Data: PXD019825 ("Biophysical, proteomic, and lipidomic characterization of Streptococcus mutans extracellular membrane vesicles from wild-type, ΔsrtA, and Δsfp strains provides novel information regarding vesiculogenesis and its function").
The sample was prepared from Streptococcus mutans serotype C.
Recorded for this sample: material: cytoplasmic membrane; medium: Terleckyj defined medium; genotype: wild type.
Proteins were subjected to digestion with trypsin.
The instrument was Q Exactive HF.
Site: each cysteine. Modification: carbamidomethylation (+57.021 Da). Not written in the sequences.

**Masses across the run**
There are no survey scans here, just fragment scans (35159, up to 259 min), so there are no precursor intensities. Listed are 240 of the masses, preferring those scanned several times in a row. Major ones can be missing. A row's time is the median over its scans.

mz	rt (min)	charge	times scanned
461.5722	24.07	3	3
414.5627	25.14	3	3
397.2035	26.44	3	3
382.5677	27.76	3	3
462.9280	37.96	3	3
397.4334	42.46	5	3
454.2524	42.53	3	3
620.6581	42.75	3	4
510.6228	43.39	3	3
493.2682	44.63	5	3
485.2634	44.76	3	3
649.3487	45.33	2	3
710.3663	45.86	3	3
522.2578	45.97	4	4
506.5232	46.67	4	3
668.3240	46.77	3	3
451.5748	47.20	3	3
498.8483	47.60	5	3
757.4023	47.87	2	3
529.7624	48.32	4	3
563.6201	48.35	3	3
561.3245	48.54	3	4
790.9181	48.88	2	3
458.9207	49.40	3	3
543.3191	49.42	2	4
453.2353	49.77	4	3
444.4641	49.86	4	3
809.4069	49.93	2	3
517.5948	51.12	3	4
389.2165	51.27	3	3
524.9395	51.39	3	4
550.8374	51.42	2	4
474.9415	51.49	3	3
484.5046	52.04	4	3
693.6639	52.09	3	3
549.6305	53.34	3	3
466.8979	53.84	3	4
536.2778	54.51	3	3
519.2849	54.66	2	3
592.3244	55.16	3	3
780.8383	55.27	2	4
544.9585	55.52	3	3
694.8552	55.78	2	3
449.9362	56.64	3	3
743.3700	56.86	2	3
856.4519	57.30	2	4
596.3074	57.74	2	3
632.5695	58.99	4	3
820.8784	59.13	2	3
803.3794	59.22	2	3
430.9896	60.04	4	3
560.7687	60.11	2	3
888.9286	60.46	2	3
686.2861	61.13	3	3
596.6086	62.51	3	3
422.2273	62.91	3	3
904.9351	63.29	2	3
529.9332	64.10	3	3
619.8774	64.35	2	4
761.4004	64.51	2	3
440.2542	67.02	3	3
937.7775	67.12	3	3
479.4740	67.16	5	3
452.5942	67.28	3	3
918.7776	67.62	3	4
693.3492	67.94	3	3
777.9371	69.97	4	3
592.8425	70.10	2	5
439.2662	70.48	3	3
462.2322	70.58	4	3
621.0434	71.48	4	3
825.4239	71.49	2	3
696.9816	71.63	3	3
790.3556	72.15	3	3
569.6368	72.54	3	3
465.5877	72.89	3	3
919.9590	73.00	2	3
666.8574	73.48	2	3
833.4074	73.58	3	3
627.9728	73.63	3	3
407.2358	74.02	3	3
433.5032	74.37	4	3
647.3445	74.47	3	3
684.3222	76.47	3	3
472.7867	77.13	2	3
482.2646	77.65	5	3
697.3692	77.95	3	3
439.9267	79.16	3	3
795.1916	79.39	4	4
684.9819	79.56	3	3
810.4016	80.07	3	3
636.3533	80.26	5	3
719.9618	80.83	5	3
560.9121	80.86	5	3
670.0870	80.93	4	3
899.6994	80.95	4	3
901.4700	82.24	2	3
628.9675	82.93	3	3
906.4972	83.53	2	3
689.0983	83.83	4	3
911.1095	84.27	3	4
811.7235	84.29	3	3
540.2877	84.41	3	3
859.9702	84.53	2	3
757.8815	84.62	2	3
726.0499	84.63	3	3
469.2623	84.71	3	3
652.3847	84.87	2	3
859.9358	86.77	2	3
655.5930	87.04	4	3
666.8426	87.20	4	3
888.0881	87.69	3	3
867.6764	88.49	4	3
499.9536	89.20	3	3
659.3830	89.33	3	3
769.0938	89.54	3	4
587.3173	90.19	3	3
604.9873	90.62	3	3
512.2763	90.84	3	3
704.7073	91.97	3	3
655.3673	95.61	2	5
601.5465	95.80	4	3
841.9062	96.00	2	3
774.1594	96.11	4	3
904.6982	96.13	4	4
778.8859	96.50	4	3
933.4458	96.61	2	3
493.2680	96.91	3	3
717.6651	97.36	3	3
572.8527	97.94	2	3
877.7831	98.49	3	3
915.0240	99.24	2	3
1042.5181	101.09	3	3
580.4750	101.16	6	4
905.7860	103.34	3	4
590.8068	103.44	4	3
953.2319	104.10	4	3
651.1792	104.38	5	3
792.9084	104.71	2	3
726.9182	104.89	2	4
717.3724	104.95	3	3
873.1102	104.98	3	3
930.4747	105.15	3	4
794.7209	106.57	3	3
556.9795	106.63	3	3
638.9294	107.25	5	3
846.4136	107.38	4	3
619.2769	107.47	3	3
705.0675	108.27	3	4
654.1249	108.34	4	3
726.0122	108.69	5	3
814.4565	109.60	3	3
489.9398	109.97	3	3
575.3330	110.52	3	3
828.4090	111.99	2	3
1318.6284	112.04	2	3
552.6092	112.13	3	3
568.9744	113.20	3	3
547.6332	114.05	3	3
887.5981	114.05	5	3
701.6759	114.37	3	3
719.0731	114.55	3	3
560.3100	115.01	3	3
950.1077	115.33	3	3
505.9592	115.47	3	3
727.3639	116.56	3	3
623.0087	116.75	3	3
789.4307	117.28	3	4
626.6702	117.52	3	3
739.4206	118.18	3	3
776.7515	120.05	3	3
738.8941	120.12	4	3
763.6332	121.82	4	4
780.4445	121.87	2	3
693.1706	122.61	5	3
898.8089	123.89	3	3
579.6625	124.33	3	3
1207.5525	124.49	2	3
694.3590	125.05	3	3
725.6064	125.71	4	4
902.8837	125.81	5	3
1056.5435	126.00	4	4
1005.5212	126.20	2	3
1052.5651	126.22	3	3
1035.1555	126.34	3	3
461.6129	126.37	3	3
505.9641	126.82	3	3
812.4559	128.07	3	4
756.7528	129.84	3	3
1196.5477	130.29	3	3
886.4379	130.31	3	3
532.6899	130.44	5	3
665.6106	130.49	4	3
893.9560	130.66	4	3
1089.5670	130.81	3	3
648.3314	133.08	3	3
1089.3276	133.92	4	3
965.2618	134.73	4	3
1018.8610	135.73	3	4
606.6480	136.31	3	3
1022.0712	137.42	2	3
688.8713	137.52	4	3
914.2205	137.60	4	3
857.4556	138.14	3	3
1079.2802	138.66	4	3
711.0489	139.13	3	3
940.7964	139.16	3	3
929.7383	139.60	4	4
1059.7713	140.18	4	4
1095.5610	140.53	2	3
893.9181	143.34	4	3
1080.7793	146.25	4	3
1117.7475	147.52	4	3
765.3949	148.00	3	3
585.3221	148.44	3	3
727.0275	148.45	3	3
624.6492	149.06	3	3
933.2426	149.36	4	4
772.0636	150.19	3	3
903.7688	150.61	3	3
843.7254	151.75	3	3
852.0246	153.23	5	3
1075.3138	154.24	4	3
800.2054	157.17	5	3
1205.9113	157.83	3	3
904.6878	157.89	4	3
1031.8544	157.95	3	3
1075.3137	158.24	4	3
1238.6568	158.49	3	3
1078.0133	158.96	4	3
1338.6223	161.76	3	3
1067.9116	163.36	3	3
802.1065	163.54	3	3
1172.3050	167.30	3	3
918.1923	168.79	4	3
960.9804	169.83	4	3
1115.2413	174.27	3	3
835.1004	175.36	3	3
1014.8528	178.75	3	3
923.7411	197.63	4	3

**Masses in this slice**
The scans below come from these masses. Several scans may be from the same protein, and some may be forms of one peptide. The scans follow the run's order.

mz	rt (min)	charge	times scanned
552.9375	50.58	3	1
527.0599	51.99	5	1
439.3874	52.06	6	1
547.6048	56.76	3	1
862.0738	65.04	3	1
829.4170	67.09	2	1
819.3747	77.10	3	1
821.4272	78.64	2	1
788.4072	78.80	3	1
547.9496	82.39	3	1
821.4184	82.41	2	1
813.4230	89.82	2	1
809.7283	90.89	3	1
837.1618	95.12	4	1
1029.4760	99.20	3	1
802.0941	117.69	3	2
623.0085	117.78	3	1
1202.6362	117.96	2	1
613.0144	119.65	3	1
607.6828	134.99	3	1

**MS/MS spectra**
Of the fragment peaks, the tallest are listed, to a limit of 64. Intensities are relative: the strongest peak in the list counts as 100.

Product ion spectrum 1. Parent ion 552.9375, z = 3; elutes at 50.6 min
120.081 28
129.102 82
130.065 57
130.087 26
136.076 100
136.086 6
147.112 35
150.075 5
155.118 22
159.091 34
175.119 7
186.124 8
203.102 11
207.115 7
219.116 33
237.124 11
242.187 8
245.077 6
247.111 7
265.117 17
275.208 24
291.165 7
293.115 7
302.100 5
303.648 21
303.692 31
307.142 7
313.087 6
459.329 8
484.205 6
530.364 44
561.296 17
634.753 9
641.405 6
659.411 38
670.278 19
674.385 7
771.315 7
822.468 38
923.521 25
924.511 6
Fragment matches: 147.112 = y1, 275.208 = y2, 459.329 = y4, 530.364 = y5, 659.411 = y6, 822.468 = y7, 923.521 = y8, 247.111 = b2, 129.102 = y1-H2O, 130.087 = y1-NH3, 641.405 = y6-H2O, 484.205 = b5-CH4SO, 219.116 = a2, 237.124 = int(TY-CO), 242.187 = int(LK), 245.077 = int(DE), 265.117 = int(TY), 293.115 = int(YE), 302.100 = int(DEG), 136.076 = Y immonium, 159.091 = W immonium
Top candidate: M(+15.99)VDEGWTYEAALKK
ID confidence: 99%
Protein: Homoserine dehydrogenase (SMU_965, Q8DUG5)

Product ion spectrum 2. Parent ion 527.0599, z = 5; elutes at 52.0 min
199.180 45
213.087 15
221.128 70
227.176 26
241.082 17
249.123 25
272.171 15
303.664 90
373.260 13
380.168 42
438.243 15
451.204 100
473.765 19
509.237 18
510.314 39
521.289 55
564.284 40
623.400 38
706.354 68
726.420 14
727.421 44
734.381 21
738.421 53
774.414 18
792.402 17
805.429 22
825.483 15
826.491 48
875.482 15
Fragment matches: 373.260 = y3, 510.314 = y4, 623.400 = y5, 738.421 = y6, 875.482 = y7, 438.243 = y7 2+, 473.765 = y8 2+, 380.168 = b3, 451.204 = b4, 564.284 = b5
Top candidate: HQNAIEEINKEYTDAHDIHVVR
ID confidence: 90%
Protein: lipoate--protein ligase (lplA, Q8DWD3)

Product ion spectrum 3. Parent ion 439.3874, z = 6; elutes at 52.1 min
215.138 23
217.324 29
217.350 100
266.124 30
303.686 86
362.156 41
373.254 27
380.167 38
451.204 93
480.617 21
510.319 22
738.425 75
Same neutral mass as scan 2, at another charge and at about the same time. Shared peaks include that scan's b3, b4, y3, y4 and y6.
Fragment matches: 373.254 = y3, 510.319 = y4, 738.425 = y6, 266.124 = b2, 380.167 = b3, 451.204 = b4, 303.686 = y5-NH3 2+, 362.156 = b3-H2O
Top candidate: HQNAIEEINKEYTDAHDIHVVR
ID confidence: 90%
Protein: lipoate--protein ligase (lplA, Q8DWD3)

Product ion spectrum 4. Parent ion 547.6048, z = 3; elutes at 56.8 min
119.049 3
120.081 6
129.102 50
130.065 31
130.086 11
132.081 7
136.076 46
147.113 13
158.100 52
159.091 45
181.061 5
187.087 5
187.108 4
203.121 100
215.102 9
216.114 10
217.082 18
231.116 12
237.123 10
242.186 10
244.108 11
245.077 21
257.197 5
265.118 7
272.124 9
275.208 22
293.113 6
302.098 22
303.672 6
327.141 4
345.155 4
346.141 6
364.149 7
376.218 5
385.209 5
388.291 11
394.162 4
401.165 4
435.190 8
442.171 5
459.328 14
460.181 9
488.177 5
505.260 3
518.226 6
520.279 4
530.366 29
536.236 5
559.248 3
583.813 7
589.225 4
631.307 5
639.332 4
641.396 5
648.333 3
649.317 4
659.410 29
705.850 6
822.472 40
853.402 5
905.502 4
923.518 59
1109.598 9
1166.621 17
Against scan 1, this peptide measures about 16.00 Da lighter. The peaks in common include scan 1's y1, y2, y4, y5, y6, y7 and y8. Moved by the same mass: that scan's b2 to 231.116.
Fragment matches: 147.113 = y1, 275.208 = y2, 388.291 = y3, 459.328 = y4, 530.366 = y5, 659.410 = y6, 822.472 = y7, 923.518 = y8, 1109.598 = y9, 1166.621 = y10, 583.813 = y10 2+, 648.333 = y11 2+, 705.850 = y12 2+, 231.116 = b2, 346.141 = b3, 129.102 = y1-H2O, 130.086 = y1-NH3, 257.197 = y2-H2O, 641.396 = y6-H2O, 905.502 = y8-H2O, 639.332 = y11-H2O 2+, 203.121 = a2, 187.108 = int(VD-CO), 215.102 = int(VD), 216.114 = int(GW-CO), 217.082 = int(DE-CO), 237.123 = int(TY-CO), 242.186 = int(LK), 244.108 = int(GW), 245.077 = int(DE), 265.118 = int(TY), 272.124 = int(EAA), 293.113 = int(YE), 302.098 = int(DEG), 345.155 = int(GWT), 364.149 = int(YEA), 385.209 = int(EAAL), 394.162 = int(TYE), 401.165 = int(VDEG), 435.190 = int(YEAA), 488.177 = int(DEGW), 136.076 = Y immonium, 159.091 = W immonium
Top candidate: MVDEGWTYEAALKK
ID confidence: 99%
Protein: Homoserine dehydrogenase (SMU_965, Q8DUG5)

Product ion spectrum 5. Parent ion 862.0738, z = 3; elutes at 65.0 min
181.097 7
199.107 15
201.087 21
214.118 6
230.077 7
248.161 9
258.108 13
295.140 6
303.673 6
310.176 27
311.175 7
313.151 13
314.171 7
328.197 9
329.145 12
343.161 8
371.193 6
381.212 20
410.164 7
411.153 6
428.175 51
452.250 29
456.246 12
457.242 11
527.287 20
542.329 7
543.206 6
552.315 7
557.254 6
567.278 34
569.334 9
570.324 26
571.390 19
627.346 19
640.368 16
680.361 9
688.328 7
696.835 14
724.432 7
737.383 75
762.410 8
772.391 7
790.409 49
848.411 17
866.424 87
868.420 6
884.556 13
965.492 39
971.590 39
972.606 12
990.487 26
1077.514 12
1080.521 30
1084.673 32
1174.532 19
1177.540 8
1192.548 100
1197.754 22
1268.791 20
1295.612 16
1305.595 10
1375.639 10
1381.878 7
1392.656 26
Fragment matches: 310.176 = y2, 381.212 = y3, 452.250 = y4, 567.278 = y5, 680.361 = y6, 737.383 = y7, 866.424 = y8, 965.492 = y9, 1080.521 = y10, 1295.612 = y12, 1392.656 = y13, 696.835 = y13 2+, 328.197 = b3, 457.242 = b4, 570.324 = b5, 627.346 = b6, 790.409 = b7, 990.487 = b9, 1077.514 = b10, 1192.548 = b11, 848.411 = y8-H2O, 1177.540 = y11-NH3, 1375.639 = y13-NH3, 688.328 = y13-NH3 2+, 311.175 = b3-NH3, 552.315 = b5-H2O, 772.391 = b7-H2O, 1174.532 = b11-H2O, 542.329 = a5, 762.410 = a7, 181.097 = int(PT-H2O), 199.107 = int(PT), 201.087 = int(AE), 230.077 = int(ND), 258.108 = int(QE), 295.140 = int(PTN-H2O), 313.151 = int(PTN), 329.145 = int(AQE), 371.193 = int(QEL), 428.175 = int(DPTN)
Top candidate: KAQELGYAESDPTNDVEGIDAAYK
ID confidence: 99%
Protein: Homoserine dehydrogenase (SMU_965, Q8DUG5)

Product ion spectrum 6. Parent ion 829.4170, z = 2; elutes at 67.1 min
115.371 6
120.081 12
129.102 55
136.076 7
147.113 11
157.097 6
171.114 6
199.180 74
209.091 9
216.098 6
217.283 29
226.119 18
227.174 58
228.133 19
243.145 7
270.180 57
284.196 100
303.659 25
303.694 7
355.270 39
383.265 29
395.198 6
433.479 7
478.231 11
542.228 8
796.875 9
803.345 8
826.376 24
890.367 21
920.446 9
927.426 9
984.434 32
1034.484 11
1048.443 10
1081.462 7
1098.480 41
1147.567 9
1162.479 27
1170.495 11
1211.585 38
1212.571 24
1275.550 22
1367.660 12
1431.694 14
Fragment matches: 147.113 = y1, 395.198 = y3, 542.228 = y4, 803.345 = y6, 890.367 = y7, 1048.443 = y9, 1162.479 = y10, 1275.550 = y11, 227.174 = b2, 284.196 = b3, 383.265 = b4, 129.102 = y1-H2O, 478.231 = y4-CH4SO, 826.376 = y7-CH4SO, 927.426 = y8-CH4SO, 1098.480 = y10-CH4SO, 1367.660 = y13-CH4SO, 199.180 = a2, 355.270 = a4, 157.097 = int(GV), 171.114 = int(LG), 228.133 = int(LN), 270.180 = int(LGV), 120.081 = F immonium
Top candidate: ILGVLNGTSNFM(+15.99)M(+15.99)TK
ID confidence: 99%
Protein: Homoserine dehydrogenase (SMU_965, Q8DUG5)

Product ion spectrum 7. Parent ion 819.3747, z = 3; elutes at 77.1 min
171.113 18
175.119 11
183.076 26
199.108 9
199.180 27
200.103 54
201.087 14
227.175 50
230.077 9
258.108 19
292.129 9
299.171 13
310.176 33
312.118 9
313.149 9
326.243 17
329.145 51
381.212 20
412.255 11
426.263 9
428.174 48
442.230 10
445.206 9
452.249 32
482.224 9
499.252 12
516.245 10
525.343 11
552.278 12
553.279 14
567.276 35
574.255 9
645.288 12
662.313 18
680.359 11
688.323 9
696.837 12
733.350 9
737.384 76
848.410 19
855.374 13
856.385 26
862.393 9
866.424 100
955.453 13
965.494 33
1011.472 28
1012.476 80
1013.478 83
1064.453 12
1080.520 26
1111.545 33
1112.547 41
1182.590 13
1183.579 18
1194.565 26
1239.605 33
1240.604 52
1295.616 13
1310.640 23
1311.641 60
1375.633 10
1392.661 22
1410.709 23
Compared with scan 5, this peptide measures about 128.10 Da lighter. Shared peaks include that scan's y6, y7, y8, y9, y10, y12, y13 and y13 2+. Moved by the same mass: that scan's b3 to 200.103 (b2 here), b4 to 329.145 (b3 here), b5 to 442.230 (b4 here), b6 to 499.252 (b5 here), b7 to 662.313 (b6 here).
Fragment matches: 310.176 = y2, 381.212 = y3, 452.249 = y4, 567.276 = y5, 680.359 = y6, 737.384 = y7, 866.424 = y8, 965.494 = y9, 1080.520 = y10, 1194.565 = y11, 1295.616 = y12, 1392.661 = y13, 696.837 = y13 2+, 200.103 = b2, 329.145 = b3, 442.230 = b4, 499.252 = b5, 662.313 = b6, 733.350 = b7, 862.393 = b8, 1064.453 = b10, 848.410 = y8-H2O, 1375.633 = y13-NH3, 688.323 = y13-NH3 2+, 183.076 = b2-NH3, 312.118 = b3-NH3, 482.224 = b5-NH3, 645.288 = b6-NH3, 171.113 = int(LG), 199.108 = int(PT), 201.087 = int(AE), 230.077 = int(ND), 258.108 = int(QE), 292.129 = int(GYA), 313.149 = int(PTN), 428.174 = int(DPTN)
Top candidate: AQELGYAESDPTNDVEGIDAAYK
ID confidence: 99%
Protein: Homoserine dehydrogenase (SMU_965, Q8DUG5)
Probably mixed in: LLVAGAVGVTSDTFER, 2+, precursor 817.94. Ions: 175.119 = y1, 227.175 = b2, 326.243 = b3, 525.343 = b6, 552.278 = y4, 1011.472 = y9

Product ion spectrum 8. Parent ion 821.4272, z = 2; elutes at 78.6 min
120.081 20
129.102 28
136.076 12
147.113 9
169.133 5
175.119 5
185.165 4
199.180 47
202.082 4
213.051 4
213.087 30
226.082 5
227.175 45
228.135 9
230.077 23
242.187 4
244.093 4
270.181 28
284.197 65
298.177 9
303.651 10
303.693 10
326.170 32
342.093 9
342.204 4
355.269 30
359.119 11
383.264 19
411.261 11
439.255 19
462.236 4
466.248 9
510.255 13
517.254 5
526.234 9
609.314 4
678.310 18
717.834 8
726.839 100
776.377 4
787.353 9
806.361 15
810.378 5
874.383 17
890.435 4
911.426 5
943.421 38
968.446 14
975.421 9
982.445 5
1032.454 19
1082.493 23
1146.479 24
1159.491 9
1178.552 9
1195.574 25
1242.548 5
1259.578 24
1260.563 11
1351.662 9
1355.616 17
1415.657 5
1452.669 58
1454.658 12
Relative to scan 6, the neutral mass is about 15.98 Da lighter. The peaks in common include scan 6's b2, b3, b4 and y1. Moved by the same mass: that scan's y6 to 787.353, y7 to 874.383, y9 to 1032.454, y10 to 1146.479, y11 to 1259.578.
Fragment matches: 147.113 = y1, 526.234 = y4, 787.353 = y6, 874.383 = y7, 975.421 = y8, 1032.454 = y9, 1146.479 = y10, 1259.578 = y11, 1415.657 = y13, 227.175 = b2, 284.197 = b3, 383.264 = b4, 129.102 = y1-H2O, 462.236 = y4-CH4SO, 810.378 = y7-CH4SO, 911.426 = y8-CH4SO, 968.446 = y9-CH4SO, 1082.493 = y10-CH4SO, 1195.574 = y11-CH4SO, 1242.548 = y11-NH3, 1351.662 = y13-CH4SO, 199.180 = a2, 355.269 = a4, 270.181 = int(LGV), 120.081 = F immonium
Top candidate: ILGVLNGTSNFMM(+15.99)TK
ID confidence: 50%
Not ruled out: ILGVLNGTSNFM(+15.99)MTK - 40%
Same sequence; the site is what is uncertain.
Protein: Homoserine dehydrogenase (SMU_965, Q8DUG5)

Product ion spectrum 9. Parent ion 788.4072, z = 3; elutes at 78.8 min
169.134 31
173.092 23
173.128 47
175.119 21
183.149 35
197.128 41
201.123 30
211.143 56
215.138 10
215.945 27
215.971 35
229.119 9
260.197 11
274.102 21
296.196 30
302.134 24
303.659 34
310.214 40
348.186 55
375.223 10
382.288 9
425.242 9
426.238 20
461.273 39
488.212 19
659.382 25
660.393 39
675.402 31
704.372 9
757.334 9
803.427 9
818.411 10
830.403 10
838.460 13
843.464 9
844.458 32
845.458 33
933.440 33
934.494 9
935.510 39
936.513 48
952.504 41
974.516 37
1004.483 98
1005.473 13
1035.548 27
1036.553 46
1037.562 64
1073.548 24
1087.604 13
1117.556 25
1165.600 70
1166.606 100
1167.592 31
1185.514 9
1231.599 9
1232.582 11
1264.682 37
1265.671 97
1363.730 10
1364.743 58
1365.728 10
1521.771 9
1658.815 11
Fragment matches: 348.186 = y3, 461.273 = y4, 675.402 = y6, 838.460 = y7, 952.504 = y8, 1521.771 = y13, 201.123 = b2, 934.494 = y8-H2O, 1073.548 = y20-NH3 2+, 173.128 = a2
Top candidate: LSGGGAVYHDLNNLNYTIISNK
ID confidence: 90%
Protein: lipoate--protein ligase (lplA, Q8DWD3)
Probably mixed in: TAEWIEGQITADLK, 2+, precursor 787.90. Ions: 173.092 = b2, 260.197 = y2, 302.134 = b3, 375.223 = y3, 488.212 = b4, 660.393 = y6, 974.516 = y9

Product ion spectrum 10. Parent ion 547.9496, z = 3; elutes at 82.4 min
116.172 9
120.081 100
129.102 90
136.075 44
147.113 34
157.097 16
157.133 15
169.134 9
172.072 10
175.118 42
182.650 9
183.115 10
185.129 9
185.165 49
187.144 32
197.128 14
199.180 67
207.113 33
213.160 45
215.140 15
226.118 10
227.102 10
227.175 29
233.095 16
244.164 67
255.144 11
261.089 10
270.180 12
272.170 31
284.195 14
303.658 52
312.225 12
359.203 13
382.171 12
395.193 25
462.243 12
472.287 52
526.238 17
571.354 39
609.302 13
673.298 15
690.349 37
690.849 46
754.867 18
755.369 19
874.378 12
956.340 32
Against scan 6, this peptide measures about 15.99 Da lighter. The peaks in common include that scan's b2, b3, y1 and y3. Moved by the same mass: scan 6's y4 to 526.238, y7 to 874.378.
Fragment matches: 147.113 = y1, 395.193 = y3, 526.238 = y4, 673.298 = y5, 874.378 = y7, 227.175 = b2, 284.195 = b3, 129.102 = y1-H2O, 609.302 = y5-CH4SO, 199.180 = a2, 270.180 = int(LGV), 120.081 = F immonium
Top candidate: ILGVLNGTSNFMM(+15.99)TK
ID confidence: 95%
Protein: Homoserine dehydrogenase (SMU_965, Q8DUG5)

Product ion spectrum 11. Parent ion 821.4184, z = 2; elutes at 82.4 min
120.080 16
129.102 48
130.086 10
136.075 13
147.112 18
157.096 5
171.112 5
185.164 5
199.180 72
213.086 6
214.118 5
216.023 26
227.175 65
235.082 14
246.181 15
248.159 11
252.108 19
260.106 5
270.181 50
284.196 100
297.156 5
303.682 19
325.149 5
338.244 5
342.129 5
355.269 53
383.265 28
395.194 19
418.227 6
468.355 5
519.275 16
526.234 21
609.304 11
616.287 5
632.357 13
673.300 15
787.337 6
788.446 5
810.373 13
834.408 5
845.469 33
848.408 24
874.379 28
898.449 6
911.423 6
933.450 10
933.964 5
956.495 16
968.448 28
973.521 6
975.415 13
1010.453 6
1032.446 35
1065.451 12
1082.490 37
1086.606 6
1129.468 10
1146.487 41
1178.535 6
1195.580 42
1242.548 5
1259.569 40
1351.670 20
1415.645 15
The same neutral mass as scan 10, in a different charge state and at about the same time. The peaks in common include scan 10's b2, b3, y1, y3, y4, y5 and y7.
Fragment matches: 147.112 = y1, 248.159 = y2, 395.194 = y3, 526.234 = y4, 673.300 = y5, 787.337 = y6, 874.379 = y7, 975.415 = y8, 1032.446 = y9, 1146.487 = y10, 1259.569 = y11, 1415.645 = y13, 227.175 = b2, 284.196 = b3, 383.265 = b4, 129.102 = y1-H2O, 130.086 = y1-NH3, 609.304 = y5-CH4SO, 810.373 = y7-CH4SO, 911.423 = y8-CH4SO, 968.448 = y9-CH4SO, 1082.490 = y10-CH4SO, 1129.468 = y10-NH3, 1195.580 = y11-CH4SO, 1242.548 = y11-NH3, 1351.670 = y13-CH4SO, 199.180 = a2, 355.269 = a4, 157.096 = int(GV), 171.112 = int(LG), 270.181 = int(LGV), 120.080 = F immonium
Top candidate: ILGVLNGTSNFMM(+15.99)TK
ID confidence: 95%
Protein: Homoserine dehydrogenase (SMU_965, Q8DUG5)

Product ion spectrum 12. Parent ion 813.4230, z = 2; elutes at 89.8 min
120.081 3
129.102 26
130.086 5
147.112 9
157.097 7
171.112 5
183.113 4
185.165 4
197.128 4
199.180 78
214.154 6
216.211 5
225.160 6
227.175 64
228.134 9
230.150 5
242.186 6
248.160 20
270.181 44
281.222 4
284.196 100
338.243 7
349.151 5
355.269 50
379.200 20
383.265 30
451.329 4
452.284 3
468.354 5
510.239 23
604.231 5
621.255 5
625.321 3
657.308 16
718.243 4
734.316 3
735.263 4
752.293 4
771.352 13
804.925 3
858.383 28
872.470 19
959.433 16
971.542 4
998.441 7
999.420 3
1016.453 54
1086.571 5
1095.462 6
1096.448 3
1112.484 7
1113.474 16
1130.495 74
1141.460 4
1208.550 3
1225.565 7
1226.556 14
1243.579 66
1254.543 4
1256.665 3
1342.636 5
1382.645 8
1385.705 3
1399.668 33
Relative to scan 11, this peptide measures about 15.99 Da lighter. Recurring here: that scan's b2, b3, b4, y1 and y2. Moved by the same mass: that scan's y3 to 379.200, y4 to 510.239, y5 to 657.308, y6 to 771.352, y7 to 858.383.
Fragment matches: 147.112 = y1, 248.160 = y2, 379.200 = y3, 510.239 = y4, 657.308 = y5, 771.352 = y6, 858.383 = y7, 959.433 = y8, 1016.453 = y9, 1130.495 = y10, 1243.579 = y11, 1342.636 = y12, 1399.668 = y13, 227.175 = b2, 284.196 = b3, 383.265 = b4, 129.102 = y1-H2O, 130.086 = y1-NH3, 230.150 = y2-H2O, 998.441 = y9-H2O, 999.420 = y9-NH3, 1112.484 = y10-H2O, 1113.474 = y10-NH3, 1225.565 = y11-H2O, 1226.556 = y11-NH3, 1382.645 = y13-NH3, 199.180 = a2, 355.269 = a4, 157.097 = int(GV), 171.112 = int(LG), 228.134 = int(LN), 270.181 = int(LGV), 349.151 = int(SNF), 120.081 = F immonium
Top candidate: ILGVLNGTSNFMMTK
ID confidence: 99%
Protein: Homoserine dehydrogenase (SMU_965, Q8DUG5)
Probably mixed in: QIEGLDVPLGELDTK, 2+, precursor 813.93. Ions: 872.470 = y8, 971.542 = y9, 1086.571 = y10, 1256.665 = y12, 1385.705 = y13

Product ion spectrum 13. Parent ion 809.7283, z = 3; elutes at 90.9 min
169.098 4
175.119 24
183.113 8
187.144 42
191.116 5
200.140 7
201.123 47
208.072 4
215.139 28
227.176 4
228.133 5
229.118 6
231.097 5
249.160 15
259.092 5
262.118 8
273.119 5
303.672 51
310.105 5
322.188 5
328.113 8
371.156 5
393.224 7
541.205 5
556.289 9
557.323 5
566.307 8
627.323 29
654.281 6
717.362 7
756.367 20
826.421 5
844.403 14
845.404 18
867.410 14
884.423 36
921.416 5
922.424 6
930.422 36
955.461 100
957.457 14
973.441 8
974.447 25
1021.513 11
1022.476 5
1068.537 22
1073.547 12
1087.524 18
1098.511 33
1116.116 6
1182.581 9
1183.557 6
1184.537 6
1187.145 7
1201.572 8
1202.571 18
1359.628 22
Fragment matches: 175.119 = y1, 322.188 = y2, 393.224 = y3, 556.289 = y4, 627.323 = y5, 756.367 = y6, 884.423 = y7, 955.461 = y8, 1068.537 = y9, 1182.581 = y10, 930.422 = b8, 1098.511 = b10, 1359.628 = b12, 867.410 = y7-NH3, 249.160 = a2, 169.098 = int(PA), 183.113 = int(IS-H2O), 200.140 = int(NI-CO), 201.123 = int(IS), 227.176 = int(II), 228.133 = int(NI), 262.118 = int(FN)
Top candidate: YIISHSNDPAFNIAQEAYAFR
ID confidence: 99%
Protein: lipoate--protein ligase (lplA, Q8DWD3)

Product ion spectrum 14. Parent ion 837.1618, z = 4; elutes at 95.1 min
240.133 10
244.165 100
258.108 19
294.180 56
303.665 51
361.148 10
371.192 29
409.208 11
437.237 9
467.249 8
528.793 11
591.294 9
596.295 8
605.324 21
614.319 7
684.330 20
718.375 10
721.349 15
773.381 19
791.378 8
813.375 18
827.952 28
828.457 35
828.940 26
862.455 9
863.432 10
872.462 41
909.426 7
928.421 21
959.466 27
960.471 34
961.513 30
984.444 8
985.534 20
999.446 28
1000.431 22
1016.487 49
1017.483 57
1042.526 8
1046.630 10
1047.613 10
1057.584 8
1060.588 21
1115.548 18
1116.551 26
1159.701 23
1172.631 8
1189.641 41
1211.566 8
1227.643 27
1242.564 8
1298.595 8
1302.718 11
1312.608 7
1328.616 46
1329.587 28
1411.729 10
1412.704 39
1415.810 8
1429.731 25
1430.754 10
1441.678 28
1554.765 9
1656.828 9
Fragment matches: 294.180 = y2, 409.208 = y3, 684.330 = y6, 813.375 = y7, 928.421 = y8, 999.446 = y9, 1328.616 = y12, 1441.678 = y13, 721.349 = y13 2+, 1554.765 = y14, 1298.595 = b13, 1017.483 = b29 3+, 240.133 = b3-H2O, 258.108 = int(EGA)
Top candidate: LSGGGAVYHDLNNLNYTIISNKADEGAFDFK as its M+2 isotope
ID confidence: 80%
Not ruled out: LSGGGAVYHDLNNLN(+0.98)YTIISNKADEGAFDFK as its M+1 isotope - 5%
A deamidated peptide is hard to tell from a heavier isotope of the unmodified one.
Protein: lipoate--protein ligase (lplA, Q8DWD3)

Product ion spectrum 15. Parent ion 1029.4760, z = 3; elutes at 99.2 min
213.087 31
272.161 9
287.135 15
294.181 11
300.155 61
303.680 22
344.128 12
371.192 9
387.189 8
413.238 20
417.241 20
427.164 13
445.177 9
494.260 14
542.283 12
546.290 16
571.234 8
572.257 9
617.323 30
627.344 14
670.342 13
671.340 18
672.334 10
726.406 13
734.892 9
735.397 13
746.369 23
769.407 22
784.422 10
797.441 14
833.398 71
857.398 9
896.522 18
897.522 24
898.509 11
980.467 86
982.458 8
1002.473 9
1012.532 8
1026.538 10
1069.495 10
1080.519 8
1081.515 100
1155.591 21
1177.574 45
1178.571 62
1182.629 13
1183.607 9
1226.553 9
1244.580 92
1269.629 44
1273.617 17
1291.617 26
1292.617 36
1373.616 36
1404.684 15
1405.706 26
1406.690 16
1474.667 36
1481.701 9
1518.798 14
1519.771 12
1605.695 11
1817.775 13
Fragment matches: 417.241 = y3, 546.290 = y4, 617.323 = y5, 746.369 = y6, 833.398 = y7, 980.467 = y8, 1081.515 = y9, 1244.580 = y10, 1373.616 = y11, 1474.667 = y12, 1605.695 = y13, 1817.775 = y15, 300.155 = b3, 413.238 = b4, 542.283 = b5, 670.342 = b6, 769.407 = b7, 1026.538 = b9, 1155.591 = b10, 1269.629 = b11, 1481.701 = b13, 857.398 = b15 2+, 287.135 = y2-NH3, 1226.553 = y10-H2O, 272.161 = a3, 213.087 = int(PD), 344.128 = int(PDM), 371.192 = int(LEQ), 387.189 = int(KEE), 445.177 = int(PDMT)
Top candidate: DALLEQVKEENPDMTEYTFSEAELER
ID confidence: 99%
Protein: lipoate--protein ligase (lplA, Q8DWD3)

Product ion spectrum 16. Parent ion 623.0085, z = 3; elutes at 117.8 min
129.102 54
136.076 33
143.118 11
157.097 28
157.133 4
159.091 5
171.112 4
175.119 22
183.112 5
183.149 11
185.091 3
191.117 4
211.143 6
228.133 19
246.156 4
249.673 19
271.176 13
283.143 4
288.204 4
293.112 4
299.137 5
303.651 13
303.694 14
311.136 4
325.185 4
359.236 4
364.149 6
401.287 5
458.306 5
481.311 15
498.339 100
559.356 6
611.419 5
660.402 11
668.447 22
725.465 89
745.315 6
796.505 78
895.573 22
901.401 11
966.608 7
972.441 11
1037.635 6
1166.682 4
Fragment matches: 175.119 = y1, 288.204 = y2, 401.287 = y3, 498.339 = y4, 249.673 = y4 2+, 611.419 = y5, 668.447 = y6, 725.465 = y7, 796.505 = y8, 895.573 = y9, 966.608 = y10, 1037.635 = y11, 1166.682 = y12, 157.097 = b2, 228.133 = b3, 901.401 = b8, 972.441 = b9, 271.176 = y2-NH3, 481.311 = y4-NH3, 129.102 = a2, 143.118 = int(VA-CO), 171.112 = int(VA), 183.149 = int(IP-CO), 211.143 = int(IP), 283.143 = int(FY-CO), 293.112 = int(YE), 311.136 = int(FY), 325.185 = int(GGIP), 364.149 = int(YEA), 136.076 = Y immonium
Top candidate: GVAFYYEAAVAGGIPILR
ID confidence: 99%
Protein: Homoserine dehydrogenase (SMU_965, Q8DUG5)

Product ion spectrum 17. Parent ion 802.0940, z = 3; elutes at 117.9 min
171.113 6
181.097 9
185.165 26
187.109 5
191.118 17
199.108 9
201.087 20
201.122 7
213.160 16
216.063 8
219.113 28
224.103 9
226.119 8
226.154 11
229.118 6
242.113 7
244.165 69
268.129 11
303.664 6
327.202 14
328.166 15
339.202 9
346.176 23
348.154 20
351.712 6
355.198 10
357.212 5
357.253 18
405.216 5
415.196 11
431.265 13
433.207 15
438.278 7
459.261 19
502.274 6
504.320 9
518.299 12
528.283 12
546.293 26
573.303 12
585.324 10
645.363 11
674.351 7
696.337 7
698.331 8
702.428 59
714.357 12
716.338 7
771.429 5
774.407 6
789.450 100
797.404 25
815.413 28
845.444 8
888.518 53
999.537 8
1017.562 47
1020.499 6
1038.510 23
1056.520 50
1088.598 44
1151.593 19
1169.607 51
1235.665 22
Fragment matches: 244.165 = y2, 357.253 = y3, 504.320 = y4, 351.712 = y6 2+, 789.450 = y7, 888.518 = y8, 1017.562 = y9, 1088.598 = y10, 1235.665 = y11, 213.160 = b2, 357.212 = b4, 585.324 = b6, 815.413 = b8, 1056.520 = b11, 1169.607 = b12, 226.154 = y2-H2O, 339.202 = b4-H2O, 797.404 = b8-H2O, 1038.510 = b11-H2O, 1151.593 = b12-H2O, 185.165 = a2, 171.113 = int(GI), 181.097 = int(TP-H2O), 187.109 = int(SV), 191.118 = int(FA-CO), 199.108 = int(TP), 201.087 = int(AE), 201.122 = int(VE-CO), 219.113 = int(FA), 224.103 = int(PSG-H2O), 229.118 = int(VE), 242.113 = int(PSG), 328.166 = int(PTF-H2O), 346.176 = int(PTF), 348.154 = int(FAE), 355.198 = int(PSGI), 433.207 = int(SPTF), 459.261 = int(PTFL), 573.303 = int(PSGIFA)
Top candidate: LVGSVEETPSGIFAEVSPTFLPK
ID confidence: 99%
Protein: Homoserine dehydrogenase (SMU_965, Q8DUG5)

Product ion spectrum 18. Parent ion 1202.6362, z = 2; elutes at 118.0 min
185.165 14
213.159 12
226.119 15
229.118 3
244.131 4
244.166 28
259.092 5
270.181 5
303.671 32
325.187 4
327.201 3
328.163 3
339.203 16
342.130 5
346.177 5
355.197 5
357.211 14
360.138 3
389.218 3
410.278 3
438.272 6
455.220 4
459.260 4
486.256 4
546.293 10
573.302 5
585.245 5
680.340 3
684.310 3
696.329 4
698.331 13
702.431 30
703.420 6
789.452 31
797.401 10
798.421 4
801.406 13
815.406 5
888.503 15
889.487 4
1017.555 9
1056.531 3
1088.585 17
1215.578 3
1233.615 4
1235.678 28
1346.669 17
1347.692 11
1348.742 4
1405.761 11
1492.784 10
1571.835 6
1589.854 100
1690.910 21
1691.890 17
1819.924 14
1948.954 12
The same neutral mass as scan 17, in a different charge state and at about the same time. The peaks in common include scan 17's b8, b11, y2, y7, y8, y9, y10 and y11.
Fragment matches: 244.166 = y2, 702.431 = y6, 789.452 = y7, 888.503 = y8, 1017.555 = y9, 1088.585 = y10, 1235.678 = y11, 1348.742 = y12, 1405.761 = y13, 1492.784 = y14, 1589.854 = y15, 1690.910 = y16, 1819.924 = y17, 1948.954 = y18, 213.159 = b2, 270.181 = b3, 357.211 = b4, 815.406 = b8, 1056.531 = b11, 1571.835 = y15-H2O, 339.203 = b4-H2O, 438.272 = b5-H2O, 797.401 = b8-H2O, 185.165 = a2, 229.118 = int(VE), 259.092 = int(EE), 342.130 = int(EET-H2O), 355.197 = int(PSGI), 360.138 = int(EET), 389.218 = int(GIFA), 459.260 = int(PTFL), 573.302 = int(PSGIFA)
Top candidate: LVGSVEETPSGIFAEVSPTFLPK
ID confidence: 99%
Protein: Homoserine dehydrogenase (SMU_965, Q8DUG5)

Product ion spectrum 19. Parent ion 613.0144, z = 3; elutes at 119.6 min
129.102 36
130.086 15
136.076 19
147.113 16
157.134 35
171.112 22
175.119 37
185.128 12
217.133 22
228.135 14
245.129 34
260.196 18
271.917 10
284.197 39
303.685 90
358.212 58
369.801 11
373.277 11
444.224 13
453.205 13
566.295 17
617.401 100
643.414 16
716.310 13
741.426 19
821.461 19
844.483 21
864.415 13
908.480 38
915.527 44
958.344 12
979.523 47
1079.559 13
Fragment matches: 147.113 = y1, 260.196 = y2, 373.277 = y3, 617.401 = y5, 821.461 = y7, 908.480 = y8, 979.523 = y9, 171.112 = b2, 284.197 = b3, 129.102 = y1-H2O, 130.086 = y1-NH3, 915.527 = y9-CH4SO, 741.426 = b8-H2O, 358.212 = int(PFL)
Top candidate: IGLLGFGTVASGM(+15.99)PFLLK
ID confidence: 99%
Protein: Homoserine dehydrogenase (SMU_965, Q8DUG5)

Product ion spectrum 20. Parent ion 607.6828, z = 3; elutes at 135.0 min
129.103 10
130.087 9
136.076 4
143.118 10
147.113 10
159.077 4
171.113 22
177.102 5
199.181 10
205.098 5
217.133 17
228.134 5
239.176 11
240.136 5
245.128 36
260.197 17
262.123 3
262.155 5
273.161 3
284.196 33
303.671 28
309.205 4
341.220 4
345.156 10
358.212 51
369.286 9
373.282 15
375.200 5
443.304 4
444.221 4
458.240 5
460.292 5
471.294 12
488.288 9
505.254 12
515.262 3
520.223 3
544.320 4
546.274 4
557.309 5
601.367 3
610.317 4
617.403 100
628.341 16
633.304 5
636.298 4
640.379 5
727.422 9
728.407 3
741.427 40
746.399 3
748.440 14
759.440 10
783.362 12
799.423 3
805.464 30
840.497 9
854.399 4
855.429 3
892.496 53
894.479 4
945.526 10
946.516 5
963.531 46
Compared with scan 19, the neutral mass is about 15.99 Da lighter. The peaks in common include scan 19's b2, b3, y1, y2, y3 and y5. Shifted by that mass: scan 19's y7 to 805.464, y8 to 892.496, y9 to 963.531.
Fragment matches: 147.113 = y1, 260.197 = y2, 373.282 = y3, 617.403 = y5, 309.205 = y5 2+, 748.440 = y6, 805.464 = y7, 892.496 = y8, 963.531 = y9, 171.113 = b2, 284.196 = b3, 601.367 = b6, 759.440 = b8, 129.103 = y1-H2O, 130.087 = y1-NH3, 945.526 = y9-H2O, 640.379 = b7-H2O, 741.427 = b8-H2O, 840.497 = b9-H2O, 143.118 = a2, 159.077 = int(GT), 177.102 = int(GF-CO), 205.098 = int(GF), 217.133 = int(PF-CO), 245.128 = int(PF), 341.220 = int(GLLG), 358.212 = int(PFL), 375.200 = int(LGFG), 471.294 = int(PFLL)
Top candidate: IGLLGFGTVASGMPFLLK
ID confidence: 99%
Protein: Homoserine dehydrogenase (SMU_965, Q8DUG5)

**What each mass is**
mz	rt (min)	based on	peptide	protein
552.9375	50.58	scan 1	M(+15.99)VDEGWTYEAALKK	Homoserine dehydrogenase (Q8DUG5)
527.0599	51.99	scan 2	HQNAIEEINKEYTDAHDIHVVR	lplA
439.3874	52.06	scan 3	HQNAIEEINKEYTDAHDIHVVR	lplA
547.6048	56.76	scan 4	MVDEGWTYEAALKK	Homoserine dehydrogenase (Q8DUG5)
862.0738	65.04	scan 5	KAQELGYAESDPTNDVEGIDAAYK	Homoserine dehydrogenase (Q8DUG5)
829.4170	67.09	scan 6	ILGVLNGTSNFM(+15.99)M(+15.99)TK	Homoserine dehydrogenase (Q8DUG5)
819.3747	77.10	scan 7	AQELGYAESDPTNDVEGIDAAYK	Homoserine dehydrogenase (Q8DUG5)
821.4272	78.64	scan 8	ILGVLNGTSNFMM(+15.99)TK (site uncertain)	Homoserine dehydrogenase (Q8DUG5)
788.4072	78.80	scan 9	LSGGGAVYHDLNNLNYTIISNK	lplA
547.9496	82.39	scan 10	ILGVLNGTSNFMM(+15.99)TK	Homoserine dehydrogenase (Q8DUG5)
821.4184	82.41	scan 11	ILGVLNGTSNFMM(+15.99)TK	Homoserine dehydrogenase (Q8DUG5)
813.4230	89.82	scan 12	ILGVLNGTSNFMMTK	Homoserine dehydrogenase (Q8DUG5)
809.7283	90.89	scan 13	YIISHSNDPAFNIAQEAYAFR	lplA
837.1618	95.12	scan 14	LSGGGAVYHDLNNLNYTIISNKADEGAFDFK as its M+2 isotope (uncertain)	lplA
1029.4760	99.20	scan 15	DALLEQVKEENPDMTEYTFSEAELER	lplA
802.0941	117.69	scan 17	LVGSVEETPSGIFAEVSPTFLPK	Homoserine dehydrogenase (Q8DUG5)
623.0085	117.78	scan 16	GVAFYYEAAVAGGIPILR	Homoserine dehydrogenase (Q8DUG5)
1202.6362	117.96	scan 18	LVGSVEETPSGIFAEVSPTFLPK	Homoserine dehydrogenase (Q8DUG5)
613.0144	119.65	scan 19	IGLLGFGTVASGM(+15.99)PFLLK	Homoserine dehydrogenase (Q8DUG5)
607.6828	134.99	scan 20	IGLLGFGTVASGMPFLLK	Homoserine dehydrogenase (Q8DUG5)

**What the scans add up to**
- Scans 1, 4, 5, 6, 7, 8, 10, 11, 12, 16, 17, 18, 19 and 20: 7 peptides of Homoserine dehydrogenase (SMU_965, Q8DUG5). These scans cover residues 5-22, 124-141, 155-206 and 249-271 of its 428 residues.
- Scans 2, 3, 9, 13, 14 and 15: 5 peptides of lipoate--protein ligase (lplA, Q8DWD3). These scans cover residues 3-23, 46-67, 69-99 and 199-224 of its 329 residues.